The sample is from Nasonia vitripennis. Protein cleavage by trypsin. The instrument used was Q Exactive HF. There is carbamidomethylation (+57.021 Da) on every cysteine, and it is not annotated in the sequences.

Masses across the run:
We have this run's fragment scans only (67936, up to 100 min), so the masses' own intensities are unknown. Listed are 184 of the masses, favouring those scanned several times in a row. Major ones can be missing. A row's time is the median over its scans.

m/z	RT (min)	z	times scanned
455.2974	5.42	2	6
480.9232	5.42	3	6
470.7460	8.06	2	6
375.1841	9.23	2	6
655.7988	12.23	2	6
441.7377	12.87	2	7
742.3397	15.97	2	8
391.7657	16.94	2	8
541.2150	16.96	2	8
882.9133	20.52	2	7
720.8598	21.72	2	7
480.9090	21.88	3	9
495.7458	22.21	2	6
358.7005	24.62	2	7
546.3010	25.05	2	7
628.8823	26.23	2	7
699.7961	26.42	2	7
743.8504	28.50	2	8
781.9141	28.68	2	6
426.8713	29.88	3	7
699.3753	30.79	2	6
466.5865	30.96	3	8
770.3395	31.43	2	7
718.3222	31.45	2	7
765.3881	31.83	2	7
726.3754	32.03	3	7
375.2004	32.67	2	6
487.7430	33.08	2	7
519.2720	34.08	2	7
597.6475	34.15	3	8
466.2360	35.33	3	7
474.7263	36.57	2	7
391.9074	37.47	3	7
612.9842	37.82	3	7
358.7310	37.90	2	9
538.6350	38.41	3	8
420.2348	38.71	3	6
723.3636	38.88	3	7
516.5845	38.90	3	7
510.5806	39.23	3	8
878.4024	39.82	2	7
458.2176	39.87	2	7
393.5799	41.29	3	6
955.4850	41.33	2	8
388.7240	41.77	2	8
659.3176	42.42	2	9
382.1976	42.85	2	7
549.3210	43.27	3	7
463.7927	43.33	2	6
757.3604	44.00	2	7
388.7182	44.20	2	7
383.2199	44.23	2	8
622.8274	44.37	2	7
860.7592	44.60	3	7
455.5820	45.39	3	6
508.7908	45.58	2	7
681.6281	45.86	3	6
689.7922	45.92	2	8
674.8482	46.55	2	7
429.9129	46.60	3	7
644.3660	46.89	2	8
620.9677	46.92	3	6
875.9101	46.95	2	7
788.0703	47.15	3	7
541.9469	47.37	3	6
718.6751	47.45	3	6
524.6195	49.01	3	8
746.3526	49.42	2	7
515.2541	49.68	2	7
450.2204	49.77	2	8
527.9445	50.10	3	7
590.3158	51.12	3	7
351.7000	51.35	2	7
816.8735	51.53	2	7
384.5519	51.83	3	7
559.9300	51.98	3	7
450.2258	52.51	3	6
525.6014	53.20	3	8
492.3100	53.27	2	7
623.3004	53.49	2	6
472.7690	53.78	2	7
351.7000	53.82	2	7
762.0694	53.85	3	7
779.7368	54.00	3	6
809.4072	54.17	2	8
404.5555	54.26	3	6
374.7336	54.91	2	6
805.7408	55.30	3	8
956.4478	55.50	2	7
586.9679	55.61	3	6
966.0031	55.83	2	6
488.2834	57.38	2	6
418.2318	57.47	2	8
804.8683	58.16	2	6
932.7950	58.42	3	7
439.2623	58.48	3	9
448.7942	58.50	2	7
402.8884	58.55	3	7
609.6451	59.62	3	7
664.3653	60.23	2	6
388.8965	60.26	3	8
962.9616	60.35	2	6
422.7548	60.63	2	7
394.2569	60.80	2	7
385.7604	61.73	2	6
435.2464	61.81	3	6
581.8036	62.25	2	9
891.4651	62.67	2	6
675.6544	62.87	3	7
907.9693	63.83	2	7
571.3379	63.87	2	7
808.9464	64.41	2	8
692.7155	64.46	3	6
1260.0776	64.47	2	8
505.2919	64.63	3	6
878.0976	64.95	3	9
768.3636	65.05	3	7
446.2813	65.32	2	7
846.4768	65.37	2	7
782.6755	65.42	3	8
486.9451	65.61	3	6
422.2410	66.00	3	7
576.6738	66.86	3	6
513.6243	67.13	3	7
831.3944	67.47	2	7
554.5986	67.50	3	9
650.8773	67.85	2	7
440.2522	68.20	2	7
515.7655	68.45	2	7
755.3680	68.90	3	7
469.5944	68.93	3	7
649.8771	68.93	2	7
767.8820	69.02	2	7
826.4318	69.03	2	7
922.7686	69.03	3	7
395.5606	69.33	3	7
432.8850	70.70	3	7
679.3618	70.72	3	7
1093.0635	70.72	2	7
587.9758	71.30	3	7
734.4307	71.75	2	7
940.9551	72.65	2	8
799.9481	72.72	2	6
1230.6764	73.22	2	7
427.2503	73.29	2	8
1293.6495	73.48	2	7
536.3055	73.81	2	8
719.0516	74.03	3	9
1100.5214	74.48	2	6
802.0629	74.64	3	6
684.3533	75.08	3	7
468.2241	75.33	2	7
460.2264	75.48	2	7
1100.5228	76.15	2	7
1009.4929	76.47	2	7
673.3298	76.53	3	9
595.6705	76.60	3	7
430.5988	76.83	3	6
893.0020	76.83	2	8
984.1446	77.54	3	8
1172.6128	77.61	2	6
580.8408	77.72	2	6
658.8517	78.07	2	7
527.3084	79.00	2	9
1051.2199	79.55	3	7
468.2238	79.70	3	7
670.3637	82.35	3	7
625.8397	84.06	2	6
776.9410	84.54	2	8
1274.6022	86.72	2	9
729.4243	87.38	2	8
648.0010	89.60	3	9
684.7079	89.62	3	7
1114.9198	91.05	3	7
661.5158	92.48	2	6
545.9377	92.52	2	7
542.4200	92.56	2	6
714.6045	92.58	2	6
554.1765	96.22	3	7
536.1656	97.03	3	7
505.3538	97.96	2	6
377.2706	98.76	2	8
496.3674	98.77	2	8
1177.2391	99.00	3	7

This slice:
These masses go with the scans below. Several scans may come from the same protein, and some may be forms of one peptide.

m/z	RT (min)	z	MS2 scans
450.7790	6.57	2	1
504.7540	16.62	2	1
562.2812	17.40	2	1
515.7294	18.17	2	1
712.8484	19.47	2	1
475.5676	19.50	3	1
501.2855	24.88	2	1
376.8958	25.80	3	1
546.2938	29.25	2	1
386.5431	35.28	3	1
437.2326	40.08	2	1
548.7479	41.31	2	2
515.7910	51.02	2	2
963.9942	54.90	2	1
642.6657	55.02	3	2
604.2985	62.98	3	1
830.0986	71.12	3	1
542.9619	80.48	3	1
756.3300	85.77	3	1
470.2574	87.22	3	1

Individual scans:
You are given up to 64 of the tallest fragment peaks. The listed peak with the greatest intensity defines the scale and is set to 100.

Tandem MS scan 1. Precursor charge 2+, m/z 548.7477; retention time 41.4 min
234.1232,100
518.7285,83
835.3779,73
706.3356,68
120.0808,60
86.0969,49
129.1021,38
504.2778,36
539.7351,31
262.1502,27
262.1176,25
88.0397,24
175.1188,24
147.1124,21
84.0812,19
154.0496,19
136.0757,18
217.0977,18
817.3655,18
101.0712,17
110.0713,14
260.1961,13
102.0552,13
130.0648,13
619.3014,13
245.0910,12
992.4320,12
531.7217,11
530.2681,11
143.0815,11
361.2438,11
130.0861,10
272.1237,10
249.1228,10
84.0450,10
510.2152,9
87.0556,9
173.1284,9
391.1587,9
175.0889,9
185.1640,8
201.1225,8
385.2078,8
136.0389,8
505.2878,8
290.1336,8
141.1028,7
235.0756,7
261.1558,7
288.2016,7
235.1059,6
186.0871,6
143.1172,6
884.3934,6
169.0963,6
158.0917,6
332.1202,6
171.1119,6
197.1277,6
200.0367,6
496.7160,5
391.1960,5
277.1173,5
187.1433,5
Possible peptides: {"NFESDLESR": "99%"}
From: Microtubule-actin cross-linking factor 1 (A0A7M7Q4I4)
Peak identities:
84.0450 → imm(E-H2O)
86.0969 → imm(L/I)
87.0556 → a(1)
88.0397 → imm(D)
102.0552 → imm(E)
120.0808 → imm(F)
158.0917 → y(1)-NH3
175.1188 → y(1)
234.1232 → a(2)
245.0910 → b(2)-NH3
249.1228 → int FE-CO
262.1176 → b(2)
262.1502 → y(2)
277.1173 → int FE
391.1587 → b(3)
391.1960 → y(3)
504.2778 → y(4)
539.7351 → p-H2O 2+
619.3014 → y(5)
706.3356 → y(6)
817.3655 → y(7)-H2O
835.3779 → y(7)

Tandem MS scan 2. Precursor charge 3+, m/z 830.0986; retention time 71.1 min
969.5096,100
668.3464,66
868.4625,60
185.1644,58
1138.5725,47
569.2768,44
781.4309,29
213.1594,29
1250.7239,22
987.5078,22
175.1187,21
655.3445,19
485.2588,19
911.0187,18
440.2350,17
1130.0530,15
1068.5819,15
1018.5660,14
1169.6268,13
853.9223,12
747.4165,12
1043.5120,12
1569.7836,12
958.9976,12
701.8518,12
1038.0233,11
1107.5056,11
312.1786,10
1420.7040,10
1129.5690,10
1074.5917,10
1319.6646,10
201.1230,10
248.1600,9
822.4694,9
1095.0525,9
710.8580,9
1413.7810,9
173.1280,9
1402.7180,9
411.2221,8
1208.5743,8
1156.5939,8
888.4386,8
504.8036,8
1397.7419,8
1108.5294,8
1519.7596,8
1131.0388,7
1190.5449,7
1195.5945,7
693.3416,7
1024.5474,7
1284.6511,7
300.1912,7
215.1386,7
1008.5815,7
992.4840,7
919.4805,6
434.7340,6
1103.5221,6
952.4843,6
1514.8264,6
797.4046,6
Possible peptides: {"VLSNTGPLHGDLDTVTSLVEQHR": "99%"}
From: Microtubule-actin cross-linking factor 1 (A0A7M7Q4I4)
Peak identities:
173.1280 → int LS-CO
175.1187 → y(1)
185.1644 → a(2)
201.1230 → int LS
213.1594 → b(2)
300.1912 → b(3)
312.1786 → y(2)
434.7340 → y(7) 2+
440.2350 → y(3)
485.2588 → y(8) 2+
569.2768 → y(4)
668.3464 → y(5)
701.8518 → b(14)-H2O 2+
710.8580 → b(14) 2+
781.4309 → y(6)
853.9223 → y(15) 2+
868.4625 → y(7)
952.4843 → y(8)-NH3
958.9976 → y(17) 2+
969.5096 → y(8)
987.5078 → y(18) 2+
1038.0233 → y(19) 2+
1068.5819 → y(9)
1095.0525 → y(20) 2+
1129.5690 → y(21)-H2O 2+
1130.0530 → y(21)-NH3 2+
1138.5725 → y(21) 2+
1169.6268 → y(10)
1284.6511 → y(11)
1319.6646 → b(13)
1397.7419 → y(12)
1420.7040 → b(14)
1519.7596 → b(15)
1569.7836 → y(14)

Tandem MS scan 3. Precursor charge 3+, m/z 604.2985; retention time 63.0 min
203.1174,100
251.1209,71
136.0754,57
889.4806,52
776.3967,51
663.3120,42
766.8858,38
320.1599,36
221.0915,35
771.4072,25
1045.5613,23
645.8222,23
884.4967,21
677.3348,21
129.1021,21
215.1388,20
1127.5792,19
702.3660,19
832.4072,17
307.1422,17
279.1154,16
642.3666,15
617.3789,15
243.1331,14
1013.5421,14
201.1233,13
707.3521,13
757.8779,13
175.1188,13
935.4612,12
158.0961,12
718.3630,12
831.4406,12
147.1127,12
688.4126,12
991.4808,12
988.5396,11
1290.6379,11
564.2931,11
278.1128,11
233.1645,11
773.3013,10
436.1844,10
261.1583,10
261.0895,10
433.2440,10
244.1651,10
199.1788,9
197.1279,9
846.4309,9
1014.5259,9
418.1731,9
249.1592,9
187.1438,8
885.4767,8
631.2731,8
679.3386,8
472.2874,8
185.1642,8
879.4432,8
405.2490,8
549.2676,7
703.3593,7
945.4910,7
Possible peptides: {"FMELYNELEQNRPK": "99%"}
From: Microtubule-actin cross-linking factor 1 (A0A7M7Q4I4)
Peak identities:
129.1021 → y(1)-H2O
136.0754 → imm(Y)
147.1127 → y(1)
244.1651 → y(2)
251.1209 → a(2)
279.1154 → b(2)
564.2931 → y(9) 2+
642.3666 → y(5)
645.8222 → y(10) 2+
702.3660 → y(11) 2+
757.8779 → y(12)-H2O 2+
766.8858 → y(12) 2+
771.4072 → y(6)
832.4072 → y(13) 2+
884.4967 → y(7)
1013.5421 → y(8)
1127.5792 → y(9)
1290.6379 → y(10)
Probably mixed in: YGVLINIECK [z=2] - b(2) 221.0915, y(2) 307.1422, b(3) 320.1599, b(4) 433.2440, y(3) 436.1844, y(4) 549.2676, y(5) 663.3120, y(6) 776.3967, y(7) 889.4806

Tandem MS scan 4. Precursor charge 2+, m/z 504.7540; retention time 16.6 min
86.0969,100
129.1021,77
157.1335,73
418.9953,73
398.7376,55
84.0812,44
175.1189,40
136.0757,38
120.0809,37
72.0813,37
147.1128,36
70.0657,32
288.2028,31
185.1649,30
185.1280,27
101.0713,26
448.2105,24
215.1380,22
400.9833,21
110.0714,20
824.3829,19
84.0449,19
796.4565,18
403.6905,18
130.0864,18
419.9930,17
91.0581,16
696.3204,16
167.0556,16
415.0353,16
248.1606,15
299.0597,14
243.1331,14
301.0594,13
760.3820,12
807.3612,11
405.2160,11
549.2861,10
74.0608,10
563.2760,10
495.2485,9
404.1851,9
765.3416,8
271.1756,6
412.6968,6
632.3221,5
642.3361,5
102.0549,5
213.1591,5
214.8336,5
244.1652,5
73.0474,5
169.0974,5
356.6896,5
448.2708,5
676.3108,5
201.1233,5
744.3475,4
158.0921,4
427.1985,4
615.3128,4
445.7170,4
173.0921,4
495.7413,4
Possible peptides: {"ALQM[Oxidation]DSVTK": "80%"}
From: Microtubule-actin cross-linking factor 1 (A0A7M7Q4I4), if the peptide is right
Peak identities:
72.0813 → imm(V)
74.0608 → imm(T)
84.0449 → imm(Q-NH3)
84.0812 → imm(K-NH3)
86.0969 → imm(L/I)
101.0713 → imm(Q)
129.1021 → y(1)-H2O
130.0864 → y(1)-NH3
147.1128 → y(1)
157.1335 → a(2)
185.1280 → b(2)
248.1606 → y(2)
403.6905 → y(7)-H2O 2+
404.1851 → y(7)-NH3 2+
412.6968 → y(7) 2+
495.7413 → p-H2O 2+
549.2861 → y(5)
632.3221 → y(6)-CH4SO
696.3204 → y(6)
760.3820 → y(7)-CH4SO
807.3612 → y(7)-NH3
824.3829 → y(7)

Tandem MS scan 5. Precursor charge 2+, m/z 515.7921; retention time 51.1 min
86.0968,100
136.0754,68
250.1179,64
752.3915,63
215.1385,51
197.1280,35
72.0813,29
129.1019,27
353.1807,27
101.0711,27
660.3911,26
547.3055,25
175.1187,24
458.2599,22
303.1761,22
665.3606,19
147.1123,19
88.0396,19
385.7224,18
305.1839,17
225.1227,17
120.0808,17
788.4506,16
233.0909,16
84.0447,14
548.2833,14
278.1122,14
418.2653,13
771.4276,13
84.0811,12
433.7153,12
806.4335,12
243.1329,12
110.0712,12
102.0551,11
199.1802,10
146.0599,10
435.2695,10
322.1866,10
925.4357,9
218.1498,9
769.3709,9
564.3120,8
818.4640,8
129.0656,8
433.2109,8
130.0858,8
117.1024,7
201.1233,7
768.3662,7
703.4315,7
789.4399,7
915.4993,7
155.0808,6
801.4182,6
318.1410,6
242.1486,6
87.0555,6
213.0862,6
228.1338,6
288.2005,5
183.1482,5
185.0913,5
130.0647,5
Possible peptides: {"EIQLELSAK": "99%"}
From: Microtubule-actin cross-linking factor 1 (A0A7M7Q4I4)
Peak identities:
84.0447 → imm(E-H2O)
84.0811 → imm(K-NH3)
86.0968 → imm(L/I)
101.0711 → imm(Q)
102.0551 → a(1)
129.1019 → y(1)-H2O
130.0858 → y(1)-NH3
147.1123 → y(1)
201.1233 → y(2)-NH3
215.1385 → a(2)
218.1498 → y(2)
225.1227 → b(2)-H2O
243.1329 → b(2)
305.1839 → y(3)
322.1866 → y(6)-NH3 2+
353.1807 → b(3)-H2O
385.7224 → y(7)-H2O 2+
418.2653 → y(4)
547.3055 → y(5)
660.3911 → y(6)
771.4276 → y(7)-NH3
788.4506 → y(7)

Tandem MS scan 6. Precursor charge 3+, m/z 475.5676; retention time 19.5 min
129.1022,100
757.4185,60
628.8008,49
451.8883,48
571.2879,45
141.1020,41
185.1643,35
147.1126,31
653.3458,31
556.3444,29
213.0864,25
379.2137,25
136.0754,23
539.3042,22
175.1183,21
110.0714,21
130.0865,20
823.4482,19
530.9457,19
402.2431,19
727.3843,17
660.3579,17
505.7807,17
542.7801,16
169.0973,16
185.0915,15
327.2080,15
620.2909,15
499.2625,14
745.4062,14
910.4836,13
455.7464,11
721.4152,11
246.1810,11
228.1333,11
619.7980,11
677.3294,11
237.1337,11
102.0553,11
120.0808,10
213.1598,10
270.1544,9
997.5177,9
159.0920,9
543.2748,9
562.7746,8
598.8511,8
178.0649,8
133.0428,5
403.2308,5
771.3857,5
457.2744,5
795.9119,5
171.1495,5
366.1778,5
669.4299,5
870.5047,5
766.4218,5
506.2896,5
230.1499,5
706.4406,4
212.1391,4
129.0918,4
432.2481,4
Possible peptides: {"APDGSSSGLNHNLR": "99%"}
From: Microtubule-actin cross-linking factor 1 (A0A7M7Q4I4)
Peak identities:
110.0714 → imm(H)
141.1020 → a(2)
169.0973 → b(2)
175.1183 → y(1)
270.1544 → y(4) 2+
402.2431 → y(3)
451.8883 → y(13) 3+
455.7464 → y(8) 2+
499.2625 → y(9) 2+
539.3042 → y(4)
542.7801 → y(10) 2+
562.7746 → y(11)-NH3 2+
571.2879 → y(11) 2+
619.7980 → y(12)-H2O 2+
620.2909 → y(12)-NH3 2+
628.8008 → y(12) 2+
653.3458 → y(5)
677.3294 → y(13) 2+
766.4218 → y(6)
823.4482 → y(7)
910.4836 → y(8)
997.5177 → y(9)

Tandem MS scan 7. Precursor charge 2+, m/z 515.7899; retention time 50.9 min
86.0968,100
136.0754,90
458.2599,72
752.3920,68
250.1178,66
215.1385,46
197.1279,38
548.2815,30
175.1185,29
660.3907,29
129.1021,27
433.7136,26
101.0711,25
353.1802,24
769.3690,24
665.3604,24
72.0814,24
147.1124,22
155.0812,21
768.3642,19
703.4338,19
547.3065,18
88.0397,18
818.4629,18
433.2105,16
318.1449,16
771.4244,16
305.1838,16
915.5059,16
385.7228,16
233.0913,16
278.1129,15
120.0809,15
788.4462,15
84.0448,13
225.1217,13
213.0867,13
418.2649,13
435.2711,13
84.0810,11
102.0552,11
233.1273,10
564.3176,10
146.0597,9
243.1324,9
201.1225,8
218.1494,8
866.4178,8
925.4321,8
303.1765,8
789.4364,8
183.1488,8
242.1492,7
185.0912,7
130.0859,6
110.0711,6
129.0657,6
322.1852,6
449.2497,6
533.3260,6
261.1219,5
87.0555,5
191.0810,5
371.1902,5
The same precursor as scan 5 and at about the same time. The peaks in common include scan 5's b(2), y(1), y(2), y(3), y(4), y(5), y(6) and y(7).
Possible peptides: {"EIQLELSAK": "90%"}
From: Microtubule-actin cross-linking factor 1 (A0A7M7Q4I4)
Peak identities:
84.0448 → imm(E-H2O)
84.0810 → imm(K-NH3)
86.0968 → imm(L/I)
101.0711 → imm(Q)
102.0552 → a(1)
129.1021 → y(1)-H2O
130.0859 → y(1)-NH3
147.1124 → y(1)
201.1225 → y(2)-NH3
215.1385 → a(2)
218.1494 → y(2)
225.1217 → b(2)-H2O
243.1324 → b(2)
305.1838 → y(3)
322.1852 → y(6)-NH3 2+
353.1802 → b(3)-H2O
371.1902 → b(3)
385.7228 → y(7)-H2O 2+
418.2649 → y(4)
547.3065 → y(5)
660.3907 → y(6)
771.4244 → y(7)-NH3
788.4462 → y(7)
Probably mixed in: IPDGLTVSVK [z=2] - y(5) 533.3260, y(7) 703.4338, y(8) 818.4629, y(9) 915.5059

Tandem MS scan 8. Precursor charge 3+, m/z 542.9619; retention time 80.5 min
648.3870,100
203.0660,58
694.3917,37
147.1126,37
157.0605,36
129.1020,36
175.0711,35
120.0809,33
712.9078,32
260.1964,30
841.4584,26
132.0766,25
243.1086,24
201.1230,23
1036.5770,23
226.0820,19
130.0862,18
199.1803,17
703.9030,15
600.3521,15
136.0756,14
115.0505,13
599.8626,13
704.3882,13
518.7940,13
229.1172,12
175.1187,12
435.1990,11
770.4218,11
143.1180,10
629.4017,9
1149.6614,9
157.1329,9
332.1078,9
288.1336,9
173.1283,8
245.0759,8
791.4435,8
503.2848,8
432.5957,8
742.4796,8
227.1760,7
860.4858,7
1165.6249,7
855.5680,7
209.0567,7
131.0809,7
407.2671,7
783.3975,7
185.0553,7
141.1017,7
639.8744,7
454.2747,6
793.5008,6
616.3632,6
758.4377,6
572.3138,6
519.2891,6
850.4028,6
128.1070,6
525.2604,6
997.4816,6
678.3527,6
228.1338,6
Possible peptides: {"SDEPALRELLNELK": "99%"}
From: Microtubule-actin cross-linking factor 1 (A0A7M7Q4I4)
Peak identities:
129.1020 → y(1)-H2O
130.0862 → y(1)-NH3
147.1126 → y(1)
175.0711 → a(2)
185.0553 → b(2)-H2O
199.1803 → int LL-CO
203.0660 → b(2)
227.1760 → int LL
228.1338 → int LN
245.0759 → int DE
260.1964 → y(2)
332.1078 → b(3)
432.5957 → y(11) 3+
503.2848 → y(4)
599.8626 → y(10) 2+
616.3632 → y(5)
639.8744 → y(11)-NH3 2+
648.3870 → y(11) 2+
703.9030 → y(12)-H2O 2+
704.3882 → y(12)-NH3 2+
712.9078 → y(12) 2+
770.4218 → y(13) 2+
841.4584 → y(7)-NH3

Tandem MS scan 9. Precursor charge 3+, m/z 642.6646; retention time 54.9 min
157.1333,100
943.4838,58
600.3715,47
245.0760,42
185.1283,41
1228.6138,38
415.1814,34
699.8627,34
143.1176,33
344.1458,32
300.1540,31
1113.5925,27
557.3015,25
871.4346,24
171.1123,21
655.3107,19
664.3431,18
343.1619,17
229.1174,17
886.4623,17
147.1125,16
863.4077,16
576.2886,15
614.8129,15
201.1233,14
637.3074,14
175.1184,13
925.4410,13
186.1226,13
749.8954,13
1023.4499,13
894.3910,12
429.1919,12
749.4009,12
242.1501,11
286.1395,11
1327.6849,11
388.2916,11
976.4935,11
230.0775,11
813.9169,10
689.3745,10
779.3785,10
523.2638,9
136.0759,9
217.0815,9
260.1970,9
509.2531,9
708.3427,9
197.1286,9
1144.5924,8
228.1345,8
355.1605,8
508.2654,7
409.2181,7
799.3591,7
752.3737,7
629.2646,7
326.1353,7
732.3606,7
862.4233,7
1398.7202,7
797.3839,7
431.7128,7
Possible peptides: {"ALDEVAVDGLGGNDPDKIK": "99%"}
From: Microtubule-actin cross-linking factor 1 (A0A7M7Q4I4)
Peak identities:
143.1176 → int VA-CO
147.1125 → y(1)
157.1333 → a(2)
171.1123 → int VA
185.1283 → b(2)
201.1233 → int LD-CO
217.0815 → int DE-CO
228.1345 → int GLG
229.1174 → int LD
230.0775 → int ND
245.0760 → int DE
260.1970 → y(2)
286.1395 → int AVD
300.1540 → b(3)
326.1353 → int DEV-H2O
343.1619 → int AVDG
344.1458 → int DEV
388.2916 → y(3)
415.1814 → int DEVA
429.1919 → b(4)
557.3015 → y(11) 2+
600.3715 → y(5)
614.8129 → y(12) 2+
664.3431 → y(13) 2+
699.8627 → y(14) 2+
749.4009 → y(15) 2+
813.9169 → y(16) 2+
862.4233 → y(17)-H2O 2+
871.4346 → y(17) 2+
886.4623 → y(8)
943.4838 → y(9)
1113.5925 → y(11)
1228.6138 → y(12)
1327.6849 → y(13)
1398.7202 → y(14)

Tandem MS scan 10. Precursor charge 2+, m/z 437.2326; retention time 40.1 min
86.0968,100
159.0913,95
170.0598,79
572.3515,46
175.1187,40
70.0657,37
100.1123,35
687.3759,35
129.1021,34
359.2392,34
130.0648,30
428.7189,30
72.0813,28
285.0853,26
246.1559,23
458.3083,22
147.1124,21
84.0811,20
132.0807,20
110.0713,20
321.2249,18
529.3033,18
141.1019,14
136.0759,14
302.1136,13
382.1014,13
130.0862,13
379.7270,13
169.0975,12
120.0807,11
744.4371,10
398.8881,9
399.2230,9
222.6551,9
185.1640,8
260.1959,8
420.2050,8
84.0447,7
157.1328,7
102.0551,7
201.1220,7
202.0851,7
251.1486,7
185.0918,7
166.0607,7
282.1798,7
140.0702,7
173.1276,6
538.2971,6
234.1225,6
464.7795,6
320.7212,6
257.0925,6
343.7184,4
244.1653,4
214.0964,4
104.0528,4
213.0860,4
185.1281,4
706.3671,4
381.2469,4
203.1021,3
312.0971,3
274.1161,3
Possible peptides: {"WDNVIAR": "99%"}
From: Microtubule-actin cross-linking factor 1 (A0A7M7Q4I4)
Peak identities:
72.0813 → imm(V)
86.0968 → imm(L/I)
157.1328 → int IA-CO
159.0913 → imm(W)
175.1187 → y(1)
185.1281 → int IA
246.1559 → y(2)
274.1161 → a(2)
302.1136 → b(2)
359.2392 → y(3)
428.7189 → p-NH3 2+
458.3083 → y(4)
572.3515 → y(5)
687.3759 → y(6)

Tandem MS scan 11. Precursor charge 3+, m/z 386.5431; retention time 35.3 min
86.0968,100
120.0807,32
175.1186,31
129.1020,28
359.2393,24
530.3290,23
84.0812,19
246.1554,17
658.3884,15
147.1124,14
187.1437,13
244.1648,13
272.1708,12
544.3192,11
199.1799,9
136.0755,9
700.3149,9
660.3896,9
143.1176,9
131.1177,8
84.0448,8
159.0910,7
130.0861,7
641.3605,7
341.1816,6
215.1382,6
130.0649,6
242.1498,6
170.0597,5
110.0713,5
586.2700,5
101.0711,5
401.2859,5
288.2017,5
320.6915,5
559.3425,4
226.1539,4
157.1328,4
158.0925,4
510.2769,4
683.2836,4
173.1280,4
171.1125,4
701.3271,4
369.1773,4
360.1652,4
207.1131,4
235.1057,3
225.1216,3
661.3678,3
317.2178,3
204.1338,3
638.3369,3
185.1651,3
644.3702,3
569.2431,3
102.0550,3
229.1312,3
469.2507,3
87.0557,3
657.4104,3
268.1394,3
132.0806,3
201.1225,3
Relative to scan 10, this peptide measures about 284.16 Da heavier. Recurring here: scan 10's y(1), y(2) and y(3). Moved by the same mass: scan 10's b(2) to 586.2700 (b(4) here).
Possible peptides: {"QRWDNVIAR": "99%"}
From: Microtubule-actin cross-linking factor 1 (A0A7M7Q4I4)
Peak identities:
84.0448 → imm(Q-NH3)
86.0968 → imm(L/I)
87.0557 → imm(N)
101.0711 → a(1)
158.0925 → y(1)-NH3
159.0910 → imm(W)
175.1186 → y(1)
229.1312 → y(2)-NH3
246.1554 → y(2)
268.1394 → b(2)-NH3
359.2393 → y(3)
569.2431 → b(4)-NH3
586.2700 → b(4)
683.2836 → b(5)-NH3
700.3149 → b(5)

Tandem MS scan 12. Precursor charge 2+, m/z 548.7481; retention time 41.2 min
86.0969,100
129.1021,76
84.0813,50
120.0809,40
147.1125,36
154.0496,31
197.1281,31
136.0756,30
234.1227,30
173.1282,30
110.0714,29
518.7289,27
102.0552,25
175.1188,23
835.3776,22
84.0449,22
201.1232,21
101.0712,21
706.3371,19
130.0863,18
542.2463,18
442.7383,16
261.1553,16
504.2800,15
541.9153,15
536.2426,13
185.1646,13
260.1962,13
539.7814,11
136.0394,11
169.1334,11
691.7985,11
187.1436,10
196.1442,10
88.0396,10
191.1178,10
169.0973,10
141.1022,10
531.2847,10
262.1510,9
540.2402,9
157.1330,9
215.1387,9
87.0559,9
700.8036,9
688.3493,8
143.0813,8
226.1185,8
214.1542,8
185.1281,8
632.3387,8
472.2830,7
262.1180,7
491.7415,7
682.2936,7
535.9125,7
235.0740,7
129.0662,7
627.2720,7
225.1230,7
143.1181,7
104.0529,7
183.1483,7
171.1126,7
The same precursor as scan 1 and at about the same time. The peaks in common include scan 1's b(2), y(1), y(2), y(4), y(6) and y(7).
Possible peptides: {"NFESDLESR": "98%"}
From: Microtubule-actin cross-linking factor 1 (A0A7M7Q4I4)
Peak identities:
84.0449 → imm(E-H2O)
86.0969 → imm(L/I)
87.0559 → a(1)
88.0396 → imm(D)
102.0552 → imm(E)
120.0809 → imm(F)
175.1188 → y(1)
234.1227 → a(2)
262.1180 → b(2)
262.1510 → y(2)
504.2800 → y(4)
540.2402 → p-NH3 2+
706.3371 → y(6)
835.3776 → y(7)

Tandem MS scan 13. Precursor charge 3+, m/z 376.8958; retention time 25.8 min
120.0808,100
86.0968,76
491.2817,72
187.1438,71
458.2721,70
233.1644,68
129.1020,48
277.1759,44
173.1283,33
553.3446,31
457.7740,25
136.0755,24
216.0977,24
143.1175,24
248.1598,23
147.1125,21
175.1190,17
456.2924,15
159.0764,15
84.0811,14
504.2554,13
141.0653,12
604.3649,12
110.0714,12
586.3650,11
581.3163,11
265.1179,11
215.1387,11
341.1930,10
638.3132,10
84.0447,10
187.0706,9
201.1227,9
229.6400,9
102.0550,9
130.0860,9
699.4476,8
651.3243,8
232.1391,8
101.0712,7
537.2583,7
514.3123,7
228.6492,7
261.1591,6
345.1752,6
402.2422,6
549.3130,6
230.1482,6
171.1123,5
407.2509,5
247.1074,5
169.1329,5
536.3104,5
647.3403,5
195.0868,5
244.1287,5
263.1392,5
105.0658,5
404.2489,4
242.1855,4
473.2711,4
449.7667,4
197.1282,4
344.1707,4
Possible peptides: {"TLTNLKPVSR": "99%"}
From: Microtubule-actin cross-linking factor 1 (A0A7M7Q4I4)
Peak identities:
84.0811 → imm(K-NH3)
86.0968 → imm(L/I)
175.1190 → y(1)
187.1438 → a(2)
197.1282 → b(2)-H2O
215.1387 → b(2)
229.6400 → y(4) 2+
407.2509 → y(7) 2+
457.7740 → y(8) 2+
458.2721 → y(4)
514.3123 → y(9) 2+
586.3650 → y(5)
699.4476 → y(6)

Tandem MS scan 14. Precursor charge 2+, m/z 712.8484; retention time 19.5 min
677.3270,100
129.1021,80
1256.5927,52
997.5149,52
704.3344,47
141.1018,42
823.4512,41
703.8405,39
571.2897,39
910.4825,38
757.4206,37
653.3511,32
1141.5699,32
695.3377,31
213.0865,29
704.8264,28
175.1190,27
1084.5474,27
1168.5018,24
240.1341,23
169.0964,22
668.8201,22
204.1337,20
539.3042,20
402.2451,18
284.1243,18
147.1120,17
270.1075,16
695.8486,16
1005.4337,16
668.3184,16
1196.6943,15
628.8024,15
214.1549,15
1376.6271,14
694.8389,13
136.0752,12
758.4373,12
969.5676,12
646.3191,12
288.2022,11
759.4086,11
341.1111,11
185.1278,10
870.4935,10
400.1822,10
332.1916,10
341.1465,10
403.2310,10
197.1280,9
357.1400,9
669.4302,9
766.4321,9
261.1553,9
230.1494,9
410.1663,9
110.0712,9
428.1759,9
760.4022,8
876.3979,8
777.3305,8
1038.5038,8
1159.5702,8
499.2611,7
Same neutral mass as scan 6, at another charge and at about the same time. The peaks in common include scan 6's y(6), y(7), y(8), y(9), y(9) 2+, y(11) 2+, y(12) 2+ and y(13) 2+.
Possible peptides: {"APDGSSSGLNHNLR": "99%"}
From: Microtubule-actin cross-linking factor 1 (A0A7M7Q4I4)
Peak identities:
110.0712 → imm(H)
141.1018 → a(2)
169.0964 → b(2)
175.1190 → y(1)
213.0865 → int PD
270.1075 → int PDG
284.1243 → b(3)
288.2022 → y(2)
341.1465 → b(4)
357.1400 → int PDGS
400.1822 → a(5)
402.2451 → y(3)
410.1663 → b(5)-H2O
428.1759 → b(5)
499.2611 → y(9) 2+
539.3042 → y(4)
571.2897 → y(11) 2+
628.8024 → y(12) 2+
653.3511 → y(5)
668.3184 → y(13)-H2O 2+
668.8201 → y(13)-NH3 2+
677.3270 → y(13) 2+
703.8405 → p-H2O 2+
704.3344 → p-NH3 2+
766.4321 → y(6)
823.4512 → y(7)
910.4825 → y(8)
997.5149 → y(9)
1005.4337 → b(11)-H2O
1084.5474 → y(10)
1141.5699 → y(11)
1256.5927 → y(12)

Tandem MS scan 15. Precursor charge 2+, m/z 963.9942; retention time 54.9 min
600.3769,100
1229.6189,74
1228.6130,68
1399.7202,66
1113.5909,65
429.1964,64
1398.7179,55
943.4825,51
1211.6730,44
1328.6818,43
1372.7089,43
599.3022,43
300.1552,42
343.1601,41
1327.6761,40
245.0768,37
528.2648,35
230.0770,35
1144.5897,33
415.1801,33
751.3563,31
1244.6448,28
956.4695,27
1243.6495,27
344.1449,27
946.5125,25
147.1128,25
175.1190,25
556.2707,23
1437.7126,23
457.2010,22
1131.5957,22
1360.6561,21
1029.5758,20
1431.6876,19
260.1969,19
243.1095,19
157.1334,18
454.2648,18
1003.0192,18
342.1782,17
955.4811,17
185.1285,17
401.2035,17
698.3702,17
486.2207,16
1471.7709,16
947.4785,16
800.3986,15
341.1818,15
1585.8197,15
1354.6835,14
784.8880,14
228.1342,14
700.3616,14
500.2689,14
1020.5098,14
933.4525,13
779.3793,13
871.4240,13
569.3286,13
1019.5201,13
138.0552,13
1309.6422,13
Possible peptides: {"ALDEVAVDGLGGNDPDKIK selected as M+1": "99%"}
From: Microtubule-actin cross-linking factor 1 (A0A7M7Q4I4)
Peak identities:
147.1128 → y(1)
157.1334 → a(2)
185.1285 → b(2)
228.1342 → int GLG
260.1969 → y(2)
300.1552 → b(3)
341.1818 → int PDK
342.1782 → int LGGN
343.1601 → int AVDG
344.1449 → int DEV
401.2035 → a(4)
415.1801 → int DEVA
429.1964 → b(4)
454.2648 → int PDKI
500.2689 → a(5)
528.2648 → b(5)
599.3022 → b(6)
600.3769 → y(5)
698.3702 → b(7)
871.4240 → y(17) 2+
943.4825 → y(9)
1113.5909 → y(11)
1228.6130 → y(12)
1229.6189 → y(12) isotope
1327.6761 → y(13)
1328.6818 → y(13) isotope
1398.7179 → y(14)
1399.7202 → y(14) isotope

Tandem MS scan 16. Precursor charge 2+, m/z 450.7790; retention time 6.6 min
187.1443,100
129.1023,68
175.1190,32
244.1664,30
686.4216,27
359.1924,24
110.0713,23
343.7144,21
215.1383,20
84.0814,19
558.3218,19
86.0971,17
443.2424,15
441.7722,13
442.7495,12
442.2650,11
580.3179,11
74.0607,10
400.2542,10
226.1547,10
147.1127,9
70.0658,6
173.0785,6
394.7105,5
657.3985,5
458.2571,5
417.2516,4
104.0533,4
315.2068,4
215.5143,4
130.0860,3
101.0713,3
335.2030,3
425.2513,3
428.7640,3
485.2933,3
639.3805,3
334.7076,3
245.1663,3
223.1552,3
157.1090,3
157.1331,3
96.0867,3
Possible peptides: {"TLKDKAPK": "99%"}
From: Microtubule-actin cross-linking factor 1 (A0A7M7Q4I4)
Peak identities:
70.0658 → imm(P)
74.0607 → a(1)
84.0814 → imm(K-NH3)
86.0971 → imm(L/I)
129.1023 → y(1)-H2O
130.0860 → y(1)-NH3
147.1127 → y(1)
187.1443 → a(2)
215.1383 → b(2)
226.1547 → y(2)-H2O
244.1664 → y(2)
315.2068 → y(3)
334.7076 → y(6)-H2O 2+
335.2030 → y(6)-NH3 2+
343.7144 → y(6) 2+
400.2542 → y(7) 2+
441.7722 → p-H2O 2+
442.2650 → p-NH3 2+
458.2571 → b(4)
558.3218 → y(5)
639.3805 → b(6)-H2O
657.3985 → b(6)
686.4216 → y(6)

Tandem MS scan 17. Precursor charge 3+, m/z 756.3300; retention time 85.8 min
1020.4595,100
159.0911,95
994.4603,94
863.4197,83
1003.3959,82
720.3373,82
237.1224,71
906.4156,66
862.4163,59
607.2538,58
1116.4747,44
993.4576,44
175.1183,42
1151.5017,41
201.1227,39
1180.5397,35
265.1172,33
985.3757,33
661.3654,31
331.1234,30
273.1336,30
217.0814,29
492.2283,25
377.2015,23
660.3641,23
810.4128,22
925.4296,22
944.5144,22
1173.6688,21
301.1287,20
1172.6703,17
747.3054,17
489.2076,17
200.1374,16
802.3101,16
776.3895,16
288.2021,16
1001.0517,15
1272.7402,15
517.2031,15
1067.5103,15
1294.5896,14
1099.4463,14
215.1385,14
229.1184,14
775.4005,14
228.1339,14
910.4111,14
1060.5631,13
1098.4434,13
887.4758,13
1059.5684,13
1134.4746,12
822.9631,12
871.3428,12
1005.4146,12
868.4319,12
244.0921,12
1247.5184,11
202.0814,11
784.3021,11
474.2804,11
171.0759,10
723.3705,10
Possible peptides: {"EFHDSWSNLMNWLDDTEK": "99%"}
From: Microtubule-actin cross-linking factor 1 (A0A7M7Q4I4)
Peak identities:
159.0911 → imm(W)
377.2015 → y(3)
492.2283 → y(4)
607.2538 → y(5)
720.3373 → y(6)
784.3021 → b(6)-H2O
802.3101 → b(6)
871.3428 → b(7)-H2O
906.4156 → y(7)
985.3757 → b(8)-H2O
1003.3959 → b(8)
1020.4595 → y(8)
1099.4463 → b(9)-NH3
1116.4747 → b(9)
1134.4746 → y(9)-NH3
1151.5017 → y(9)
1247.5184 → b(10)
Probably mixed in: TDNWMSDWWLR [z=2] - y(1) 175.1183, b(2) 217.0814, y(2) 288.2021, b(3) 331.1234, y(3) 474.2804, b(4) 517.2031, y(4) 660.3641, y(6) 862.4163, y(7) 993.4576

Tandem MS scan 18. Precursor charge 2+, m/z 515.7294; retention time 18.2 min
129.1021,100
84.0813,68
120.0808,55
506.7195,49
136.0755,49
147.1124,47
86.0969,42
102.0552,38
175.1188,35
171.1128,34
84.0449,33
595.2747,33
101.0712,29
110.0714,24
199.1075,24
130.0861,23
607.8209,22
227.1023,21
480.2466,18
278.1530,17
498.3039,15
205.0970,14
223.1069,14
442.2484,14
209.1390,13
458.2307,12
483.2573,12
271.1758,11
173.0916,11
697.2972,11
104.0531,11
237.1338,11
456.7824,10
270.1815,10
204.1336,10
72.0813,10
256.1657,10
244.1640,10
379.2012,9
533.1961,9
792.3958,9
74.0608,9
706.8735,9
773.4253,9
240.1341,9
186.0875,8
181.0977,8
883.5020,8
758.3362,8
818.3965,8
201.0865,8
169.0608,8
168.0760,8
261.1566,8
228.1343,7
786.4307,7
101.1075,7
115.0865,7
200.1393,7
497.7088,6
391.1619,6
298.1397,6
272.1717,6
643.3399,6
Possible peptides: {"QGSYDTTMK": "99%"}
From: Microtubule-actin cross-linking factor 1 (A0A7M7Q4I4)
Peak identities:
74.0608 → imm(T)
84.0449 → imm(Q-NH3)
84.0813 → imm(K-NH3)
101.0712 → a(1)
101.1075 → imm(K)
104.0531 → imm(M)
129.1021 → y(1)-H2O
130.0861 → y(1)-NH3
136.0755 → imm(Y)
147.1124 → y(1)
168.0760 → b(2)-H2O
169.0608 → b(2)-NH3
186.0875 → b(2)
278.1530 → y(2)
298.1397 → y(5) 2+
379.2012 → y(3)
480.2466 → y(4)
506.7195 → p-H2O 2+
533.1961 → b(5)-H2O
595.2747 → y(5)
758.3362 → y(6)

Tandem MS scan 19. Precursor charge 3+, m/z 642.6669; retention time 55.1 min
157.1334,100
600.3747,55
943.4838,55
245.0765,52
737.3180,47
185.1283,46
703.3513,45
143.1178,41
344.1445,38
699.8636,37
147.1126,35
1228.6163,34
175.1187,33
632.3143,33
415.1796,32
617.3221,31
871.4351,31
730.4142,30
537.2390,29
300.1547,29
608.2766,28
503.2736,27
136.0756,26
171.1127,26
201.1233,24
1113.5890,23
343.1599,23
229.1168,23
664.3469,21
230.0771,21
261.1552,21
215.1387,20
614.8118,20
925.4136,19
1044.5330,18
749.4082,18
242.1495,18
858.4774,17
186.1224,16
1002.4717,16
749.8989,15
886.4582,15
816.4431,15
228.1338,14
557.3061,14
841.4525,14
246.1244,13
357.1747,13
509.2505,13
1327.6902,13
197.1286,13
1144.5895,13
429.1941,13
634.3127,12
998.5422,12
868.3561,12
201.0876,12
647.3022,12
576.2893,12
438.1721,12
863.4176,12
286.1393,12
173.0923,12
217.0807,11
The same precursor as scan 9 and at about the same time. Recurring here: that scan's y(9), y(11), y(12), y(12) 2+, y(13), y(13) 2+, y(14) 2+ and y(17) 2+.
Possible peptides: {"ALDEVAVDGLGGNDPDKIK": "99%"}
From: Microtubule-actin cross-linking factor 1 (A0A7M7Q4I4)
Peak identities:
147.1126 → y(1)
157.1334 → a(2)
185.1283 → b(2)
228.1338 → int GLG
286.1393 → int AVD
300.1547 → b(3)
343.1599 → int AVDG
344.1445 → int DEV
415.1796 → int DEVA
429.1941 → b(4)
600.3747 → y(5)
614.8118 → y(12) 2+
664.3469 → y(13) 2+
699.8636 → y(14) 2+
871.4351 → y(17) 2+
886.4582 → y(8)
943.4838 → y(9)
1113.5890 → y(11)
1228.6163 → y(12)
1327.6902 → y(13)

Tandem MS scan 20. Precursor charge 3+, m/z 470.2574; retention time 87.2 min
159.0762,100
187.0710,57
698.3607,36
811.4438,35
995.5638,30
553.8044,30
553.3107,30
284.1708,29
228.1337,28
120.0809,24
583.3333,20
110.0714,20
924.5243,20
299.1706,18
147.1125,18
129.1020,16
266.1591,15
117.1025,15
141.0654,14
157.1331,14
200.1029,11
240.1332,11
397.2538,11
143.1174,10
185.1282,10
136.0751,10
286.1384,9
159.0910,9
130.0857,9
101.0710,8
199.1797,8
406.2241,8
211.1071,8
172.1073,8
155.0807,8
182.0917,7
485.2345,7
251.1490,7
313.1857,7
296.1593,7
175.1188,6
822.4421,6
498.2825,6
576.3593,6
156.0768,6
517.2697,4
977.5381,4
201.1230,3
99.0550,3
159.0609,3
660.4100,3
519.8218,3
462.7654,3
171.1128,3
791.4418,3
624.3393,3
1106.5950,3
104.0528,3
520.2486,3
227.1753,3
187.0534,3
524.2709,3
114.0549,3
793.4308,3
Possible peptides: {"DAVQALLDWLHK": "99%"}
From: Microtubule-actin cross-linking factor 1 (A0A7M7Q4I4)
Peak identities:
101.0710 → imm(Q)
110.0714 → imm(H)
129.1020 → y(1)-H2O
130.0857 → y(1)-NH3
143.1174 → int AV-CO
147.1125 → y(1)
157.1331 → int AL-CO
159.0762 → a(2)
159.0910 → imm(W)
171.1128 → int AV
172.1073 → int QA-CO
185.1282 → int AL
187.0710 → b(2)
199.1797 → int LL-CO
200.1029 → int QA
227.1753 → int LL
228.1337 → int VQ
251.1490 → int LH
266.1591 → y(2)-H2O
284.1708 → y(2)
286.1384 → b(3)
299.1706 → int AVQ
313.1857 → int QAL
397.2538 → y(3)
406.2241 → y(6) 2+
462.7654 → y(7) 2+
485.2345 → b(5)
498.2825 → y(8) 2+
553.3107 → y(9)-H2O 2+
553.8044 → y(9)-NH3 2+
583.3333 → y(4)
698.3607 → y(5)
793.4308 → y(6)-H2O
811.4438 → y(6)
924.5243 → y(7)
995.5638 → y(8)
1106.5950 → y(9)-NH3

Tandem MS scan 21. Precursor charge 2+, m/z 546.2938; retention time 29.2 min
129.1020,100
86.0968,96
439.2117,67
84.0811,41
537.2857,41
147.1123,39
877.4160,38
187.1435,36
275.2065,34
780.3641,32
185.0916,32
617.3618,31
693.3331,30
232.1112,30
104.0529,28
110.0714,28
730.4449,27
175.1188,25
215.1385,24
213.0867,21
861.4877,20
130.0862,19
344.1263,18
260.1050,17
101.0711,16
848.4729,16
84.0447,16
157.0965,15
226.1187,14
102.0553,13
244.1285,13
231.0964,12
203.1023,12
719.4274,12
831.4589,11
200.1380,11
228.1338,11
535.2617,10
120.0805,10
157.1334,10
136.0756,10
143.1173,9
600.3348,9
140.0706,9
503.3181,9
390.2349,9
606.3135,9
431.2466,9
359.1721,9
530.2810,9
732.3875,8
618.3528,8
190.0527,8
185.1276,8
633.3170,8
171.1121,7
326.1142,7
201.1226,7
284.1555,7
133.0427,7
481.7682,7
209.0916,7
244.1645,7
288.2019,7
Possible peptides: {"ETMLNLDKK": "99%"}
From: Microtubule-actin cross-linking factor 1 (A0A7M7Q4I4)
Peak identities:
84.0447 → imm(E-H2O)
84.0811 → imm(K-NH3)
86.0968 → imm(L/I)
102.0553 → a(1)
104.0529 → imm(M)
129.1020 → y(1)-H2O
130.0862 → y(1)-NH3
147.1123 → y(1)
203.1023 → a(2)
213.0867 → b(2)-H2O
231.0964 → b(2)
275.2065 → y(2)
344.1263 → b(3)-H2O
359.1721 → int MLN
390.2349 → y(3)
431.2466 → y(7) 2+
481.7682 → y(8) 2+
503.3181 → y(4)
537.2857 → p-H2O 2+
600.3348 → y(5)-NH3
617.3618 → y(5)
730.4449 → y(6)
861.4877 → y(7)
Probably mixed in: LTPSSASLCR [z=2] - y(1) 175.1188, b(2) 215.1385, y(4) 535.2617, y(6) 693.3331, y(7) 780.3641, y(8) 877.4160

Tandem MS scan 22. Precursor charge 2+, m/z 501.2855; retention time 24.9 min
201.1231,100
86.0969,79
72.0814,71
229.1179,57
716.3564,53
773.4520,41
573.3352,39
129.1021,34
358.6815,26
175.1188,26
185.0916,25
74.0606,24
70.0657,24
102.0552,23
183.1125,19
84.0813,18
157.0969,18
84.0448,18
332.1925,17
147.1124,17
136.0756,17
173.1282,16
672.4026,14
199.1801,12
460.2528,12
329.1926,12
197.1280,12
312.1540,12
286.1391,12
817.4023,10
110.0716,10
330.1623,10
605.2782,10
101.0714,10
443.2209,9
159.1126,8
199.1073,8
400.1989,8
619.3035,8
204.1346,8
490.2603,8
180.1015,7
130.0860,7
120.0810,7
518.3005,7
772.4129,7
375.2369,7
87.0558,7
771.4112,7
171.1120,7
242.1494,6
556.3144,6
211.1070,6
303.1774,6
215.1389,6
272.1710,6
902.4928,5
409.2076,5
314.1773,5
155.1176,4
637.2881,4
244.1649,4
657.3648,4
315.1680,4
Possible peptides: {"VETVLQQGK": "99%"}
From: Microtubule-actin cross-linking factor 1 (A0A7M7Q4I4)
Peak identities:
72.0814 → imm(V)
74.0606 → imm(T)
84.0448 → imm(E-H2O)
84.0813 → imm(K-NH3)
86.0969 → imm(L/I)
101.0714 → imm(Q)
102.0552 → imm(E)
129.1021 → y(1)-H2O
130.0860 → y(1)-NH3
147.1124 → y(1)
201.1231 → a(2)
204.1346 → y(2)
211.1070 → b(2)-H2O
229.1179 → b(2)
242.1494 → int LQ
312.1540 → b(3)-H2O
315.1680 → y(3)-NH3
330.1623 → b(3)
332.1925 → y(3)
443.2209 → y(4)-NH3
460.2528 → y(4)
573.3352 → y(5)
672.4026 → y(6)
773.4520 → y(7)
902.4928 → y(8)

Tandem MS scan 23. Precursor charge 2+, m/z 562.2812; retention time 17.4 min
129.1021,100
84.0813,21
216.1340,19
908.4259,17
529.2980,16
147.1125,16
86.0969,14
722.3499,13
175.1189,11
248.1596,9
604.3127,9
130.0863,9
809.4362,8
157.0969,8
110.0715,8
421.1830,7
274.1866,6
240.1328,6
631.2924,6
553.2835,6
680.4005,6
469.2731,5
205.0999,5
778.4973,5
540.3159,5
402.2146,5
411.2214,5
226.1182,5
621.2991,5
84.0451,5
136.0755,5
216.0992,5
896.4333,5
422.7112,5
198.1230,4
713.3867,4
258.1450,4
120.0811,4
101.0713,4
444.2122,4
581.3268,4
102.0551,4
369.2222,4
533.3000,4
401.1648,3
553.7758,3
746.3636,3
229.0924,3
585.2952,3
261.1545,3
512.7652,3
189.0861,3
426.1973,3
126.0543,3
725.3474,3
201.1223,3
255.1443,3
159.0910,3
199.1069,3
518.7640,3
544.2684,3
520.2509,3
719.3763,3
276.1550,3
Possible peptides: {"SKWTTVCNK": "99%"}
From: Microtubule-actin cross-linking factor 1 (A0A7M7Q4I4)
Peak identities:
84.0813 → imm(K-NH3)
129.1021 → y(1)-H2O
130.0863 → y(1)-NH3
147.1125 → y(1)
159.0910 → imm(W)
198.1230 → b(2)-H2O
199.1069 → b(2)-NH3
216.1340 → b(2)
261.1545 → y(2)
402.2146 → b(3)
421.1830 → y(3)
518.7640 → y(8) 2+
520.2509 → y(4)
604.3127 → b(5)
621.2991 → y(5)
722.3499 → y(6)
908.4259 → y(7)
Probably mixed in: ADKEVAVYTK [z=2] - y(2) 248.1596, y(3) 411.2214, y(5) 581.3268, y(6) 680.4005, y(7) 809.4362

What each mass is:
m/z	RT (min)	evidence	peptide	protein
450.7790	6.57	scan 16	TLKDKAPK	Microtubule-actin cross-linking factor 1 (A0A7M7Q4I4)
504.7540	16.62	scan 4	ALQM[Oxidation]DSVTK (uncertain)	Microtubule-actin cross-linking factor 1 (A0A7M7Q4I4), if the peptide is right
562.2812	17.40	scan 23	SKWTTVCNK	Microtubule-actin cross-linking factor 1 (A0A7M7Q4I4)
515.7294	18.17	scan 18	QGSYDTTMK	Microtubule-actin cross-linking factor 1 (A0A7M7Q4I4)
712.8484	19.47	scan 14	APDGSSSGLNHNLR	Microtubule-actin cross-linking factor 1 (A0A7M7Q4I4)
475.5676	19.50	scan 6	APDGSSSGLNHNLR	Microtubule-actin cross-linking factor 1 (A0A7M7Q4I4)
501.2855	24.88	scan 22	VETVLQQGK	Microtubule-actin cross-linking factor 1 (A0A7M7Q4I4)
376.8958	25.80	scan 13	TLTNLKPVSR	Microtubule-actin cross-linking factor 1 (A0A7M7Q4I4)
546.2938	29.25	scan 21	ETMLNLDKK	Microtubule-actin cross-linking factor 1 (A0A7M7Q4I4)
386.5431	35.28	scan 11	QRWDNVIAR	Microtubule-actin cross-linking factor 1 (A0A7M7Q4I4)
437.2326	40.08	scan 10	WDNVIAR	Microtubule-actin cross-linking factor 1 (A0A7M7Q4I4)
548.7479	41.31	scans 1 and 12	NFESDLESR	Microtubule-actin cross-linking factor 1 (A0A7M7Q4I4)
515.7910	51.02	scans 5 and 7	EIQLELSAK	Microtubule-actin cross-linking factor 1 (A0A7M7Q4I4)
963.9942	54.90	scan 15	ALDEVAVDGLGGNDPDKIK selected as M+1	Microtubule-actin cross-linking factor 1 (A0A7M7Q4I4)
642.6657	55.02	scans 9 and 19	ALDEVAVDGLGGNDPDKIK	Microtubule-actin cross-linking factor 1 (A0A7M7Q4I4)
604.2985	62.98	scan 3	FMELYNELEQNRPK	Microtubule-actin cross-linking factor 1 (A0A7M7Q4I4)
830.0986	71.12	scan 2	VLSNTGPLHGDLDTVTSLVEQHR	Microtubule-actin cross-linking factor 1 (A0A7M7Q4I4)
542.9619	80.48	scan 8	SDEPALRELLNELK	Microtubule-actin cross-linking factor 1 (A0A7M7Q4I4)
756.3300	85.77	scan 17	EFHDSWSNLMNWLDDTEK	Microtubule-actin cross-linking factor 1 (A0A7M7Q4I4)
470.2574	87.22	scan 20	DAVQALLDWLHK	Microtubule-actin cross-linking factor 1 (A0A7M7Q4I4)

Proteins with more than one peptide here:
- Scans 1, 2, 3, 5, 6, 7, 8, 9, 10, 11, 12, 13, 14, 15, 16, 17, 18, 19, 20, 21, 22 and 23: 17 peptides of Microtubule-actin cross-linking factor 1 (A0A7M7Q4I4). These scans cover residues 7039-7061, 7067-7080, 7084-7092, 7127-7136, 7160-7168, 7218-7254, 7262-7279, 7283-7313, 7333-7344 and 7348-7379 of its 8240 residues. Scan 4 may belong here too.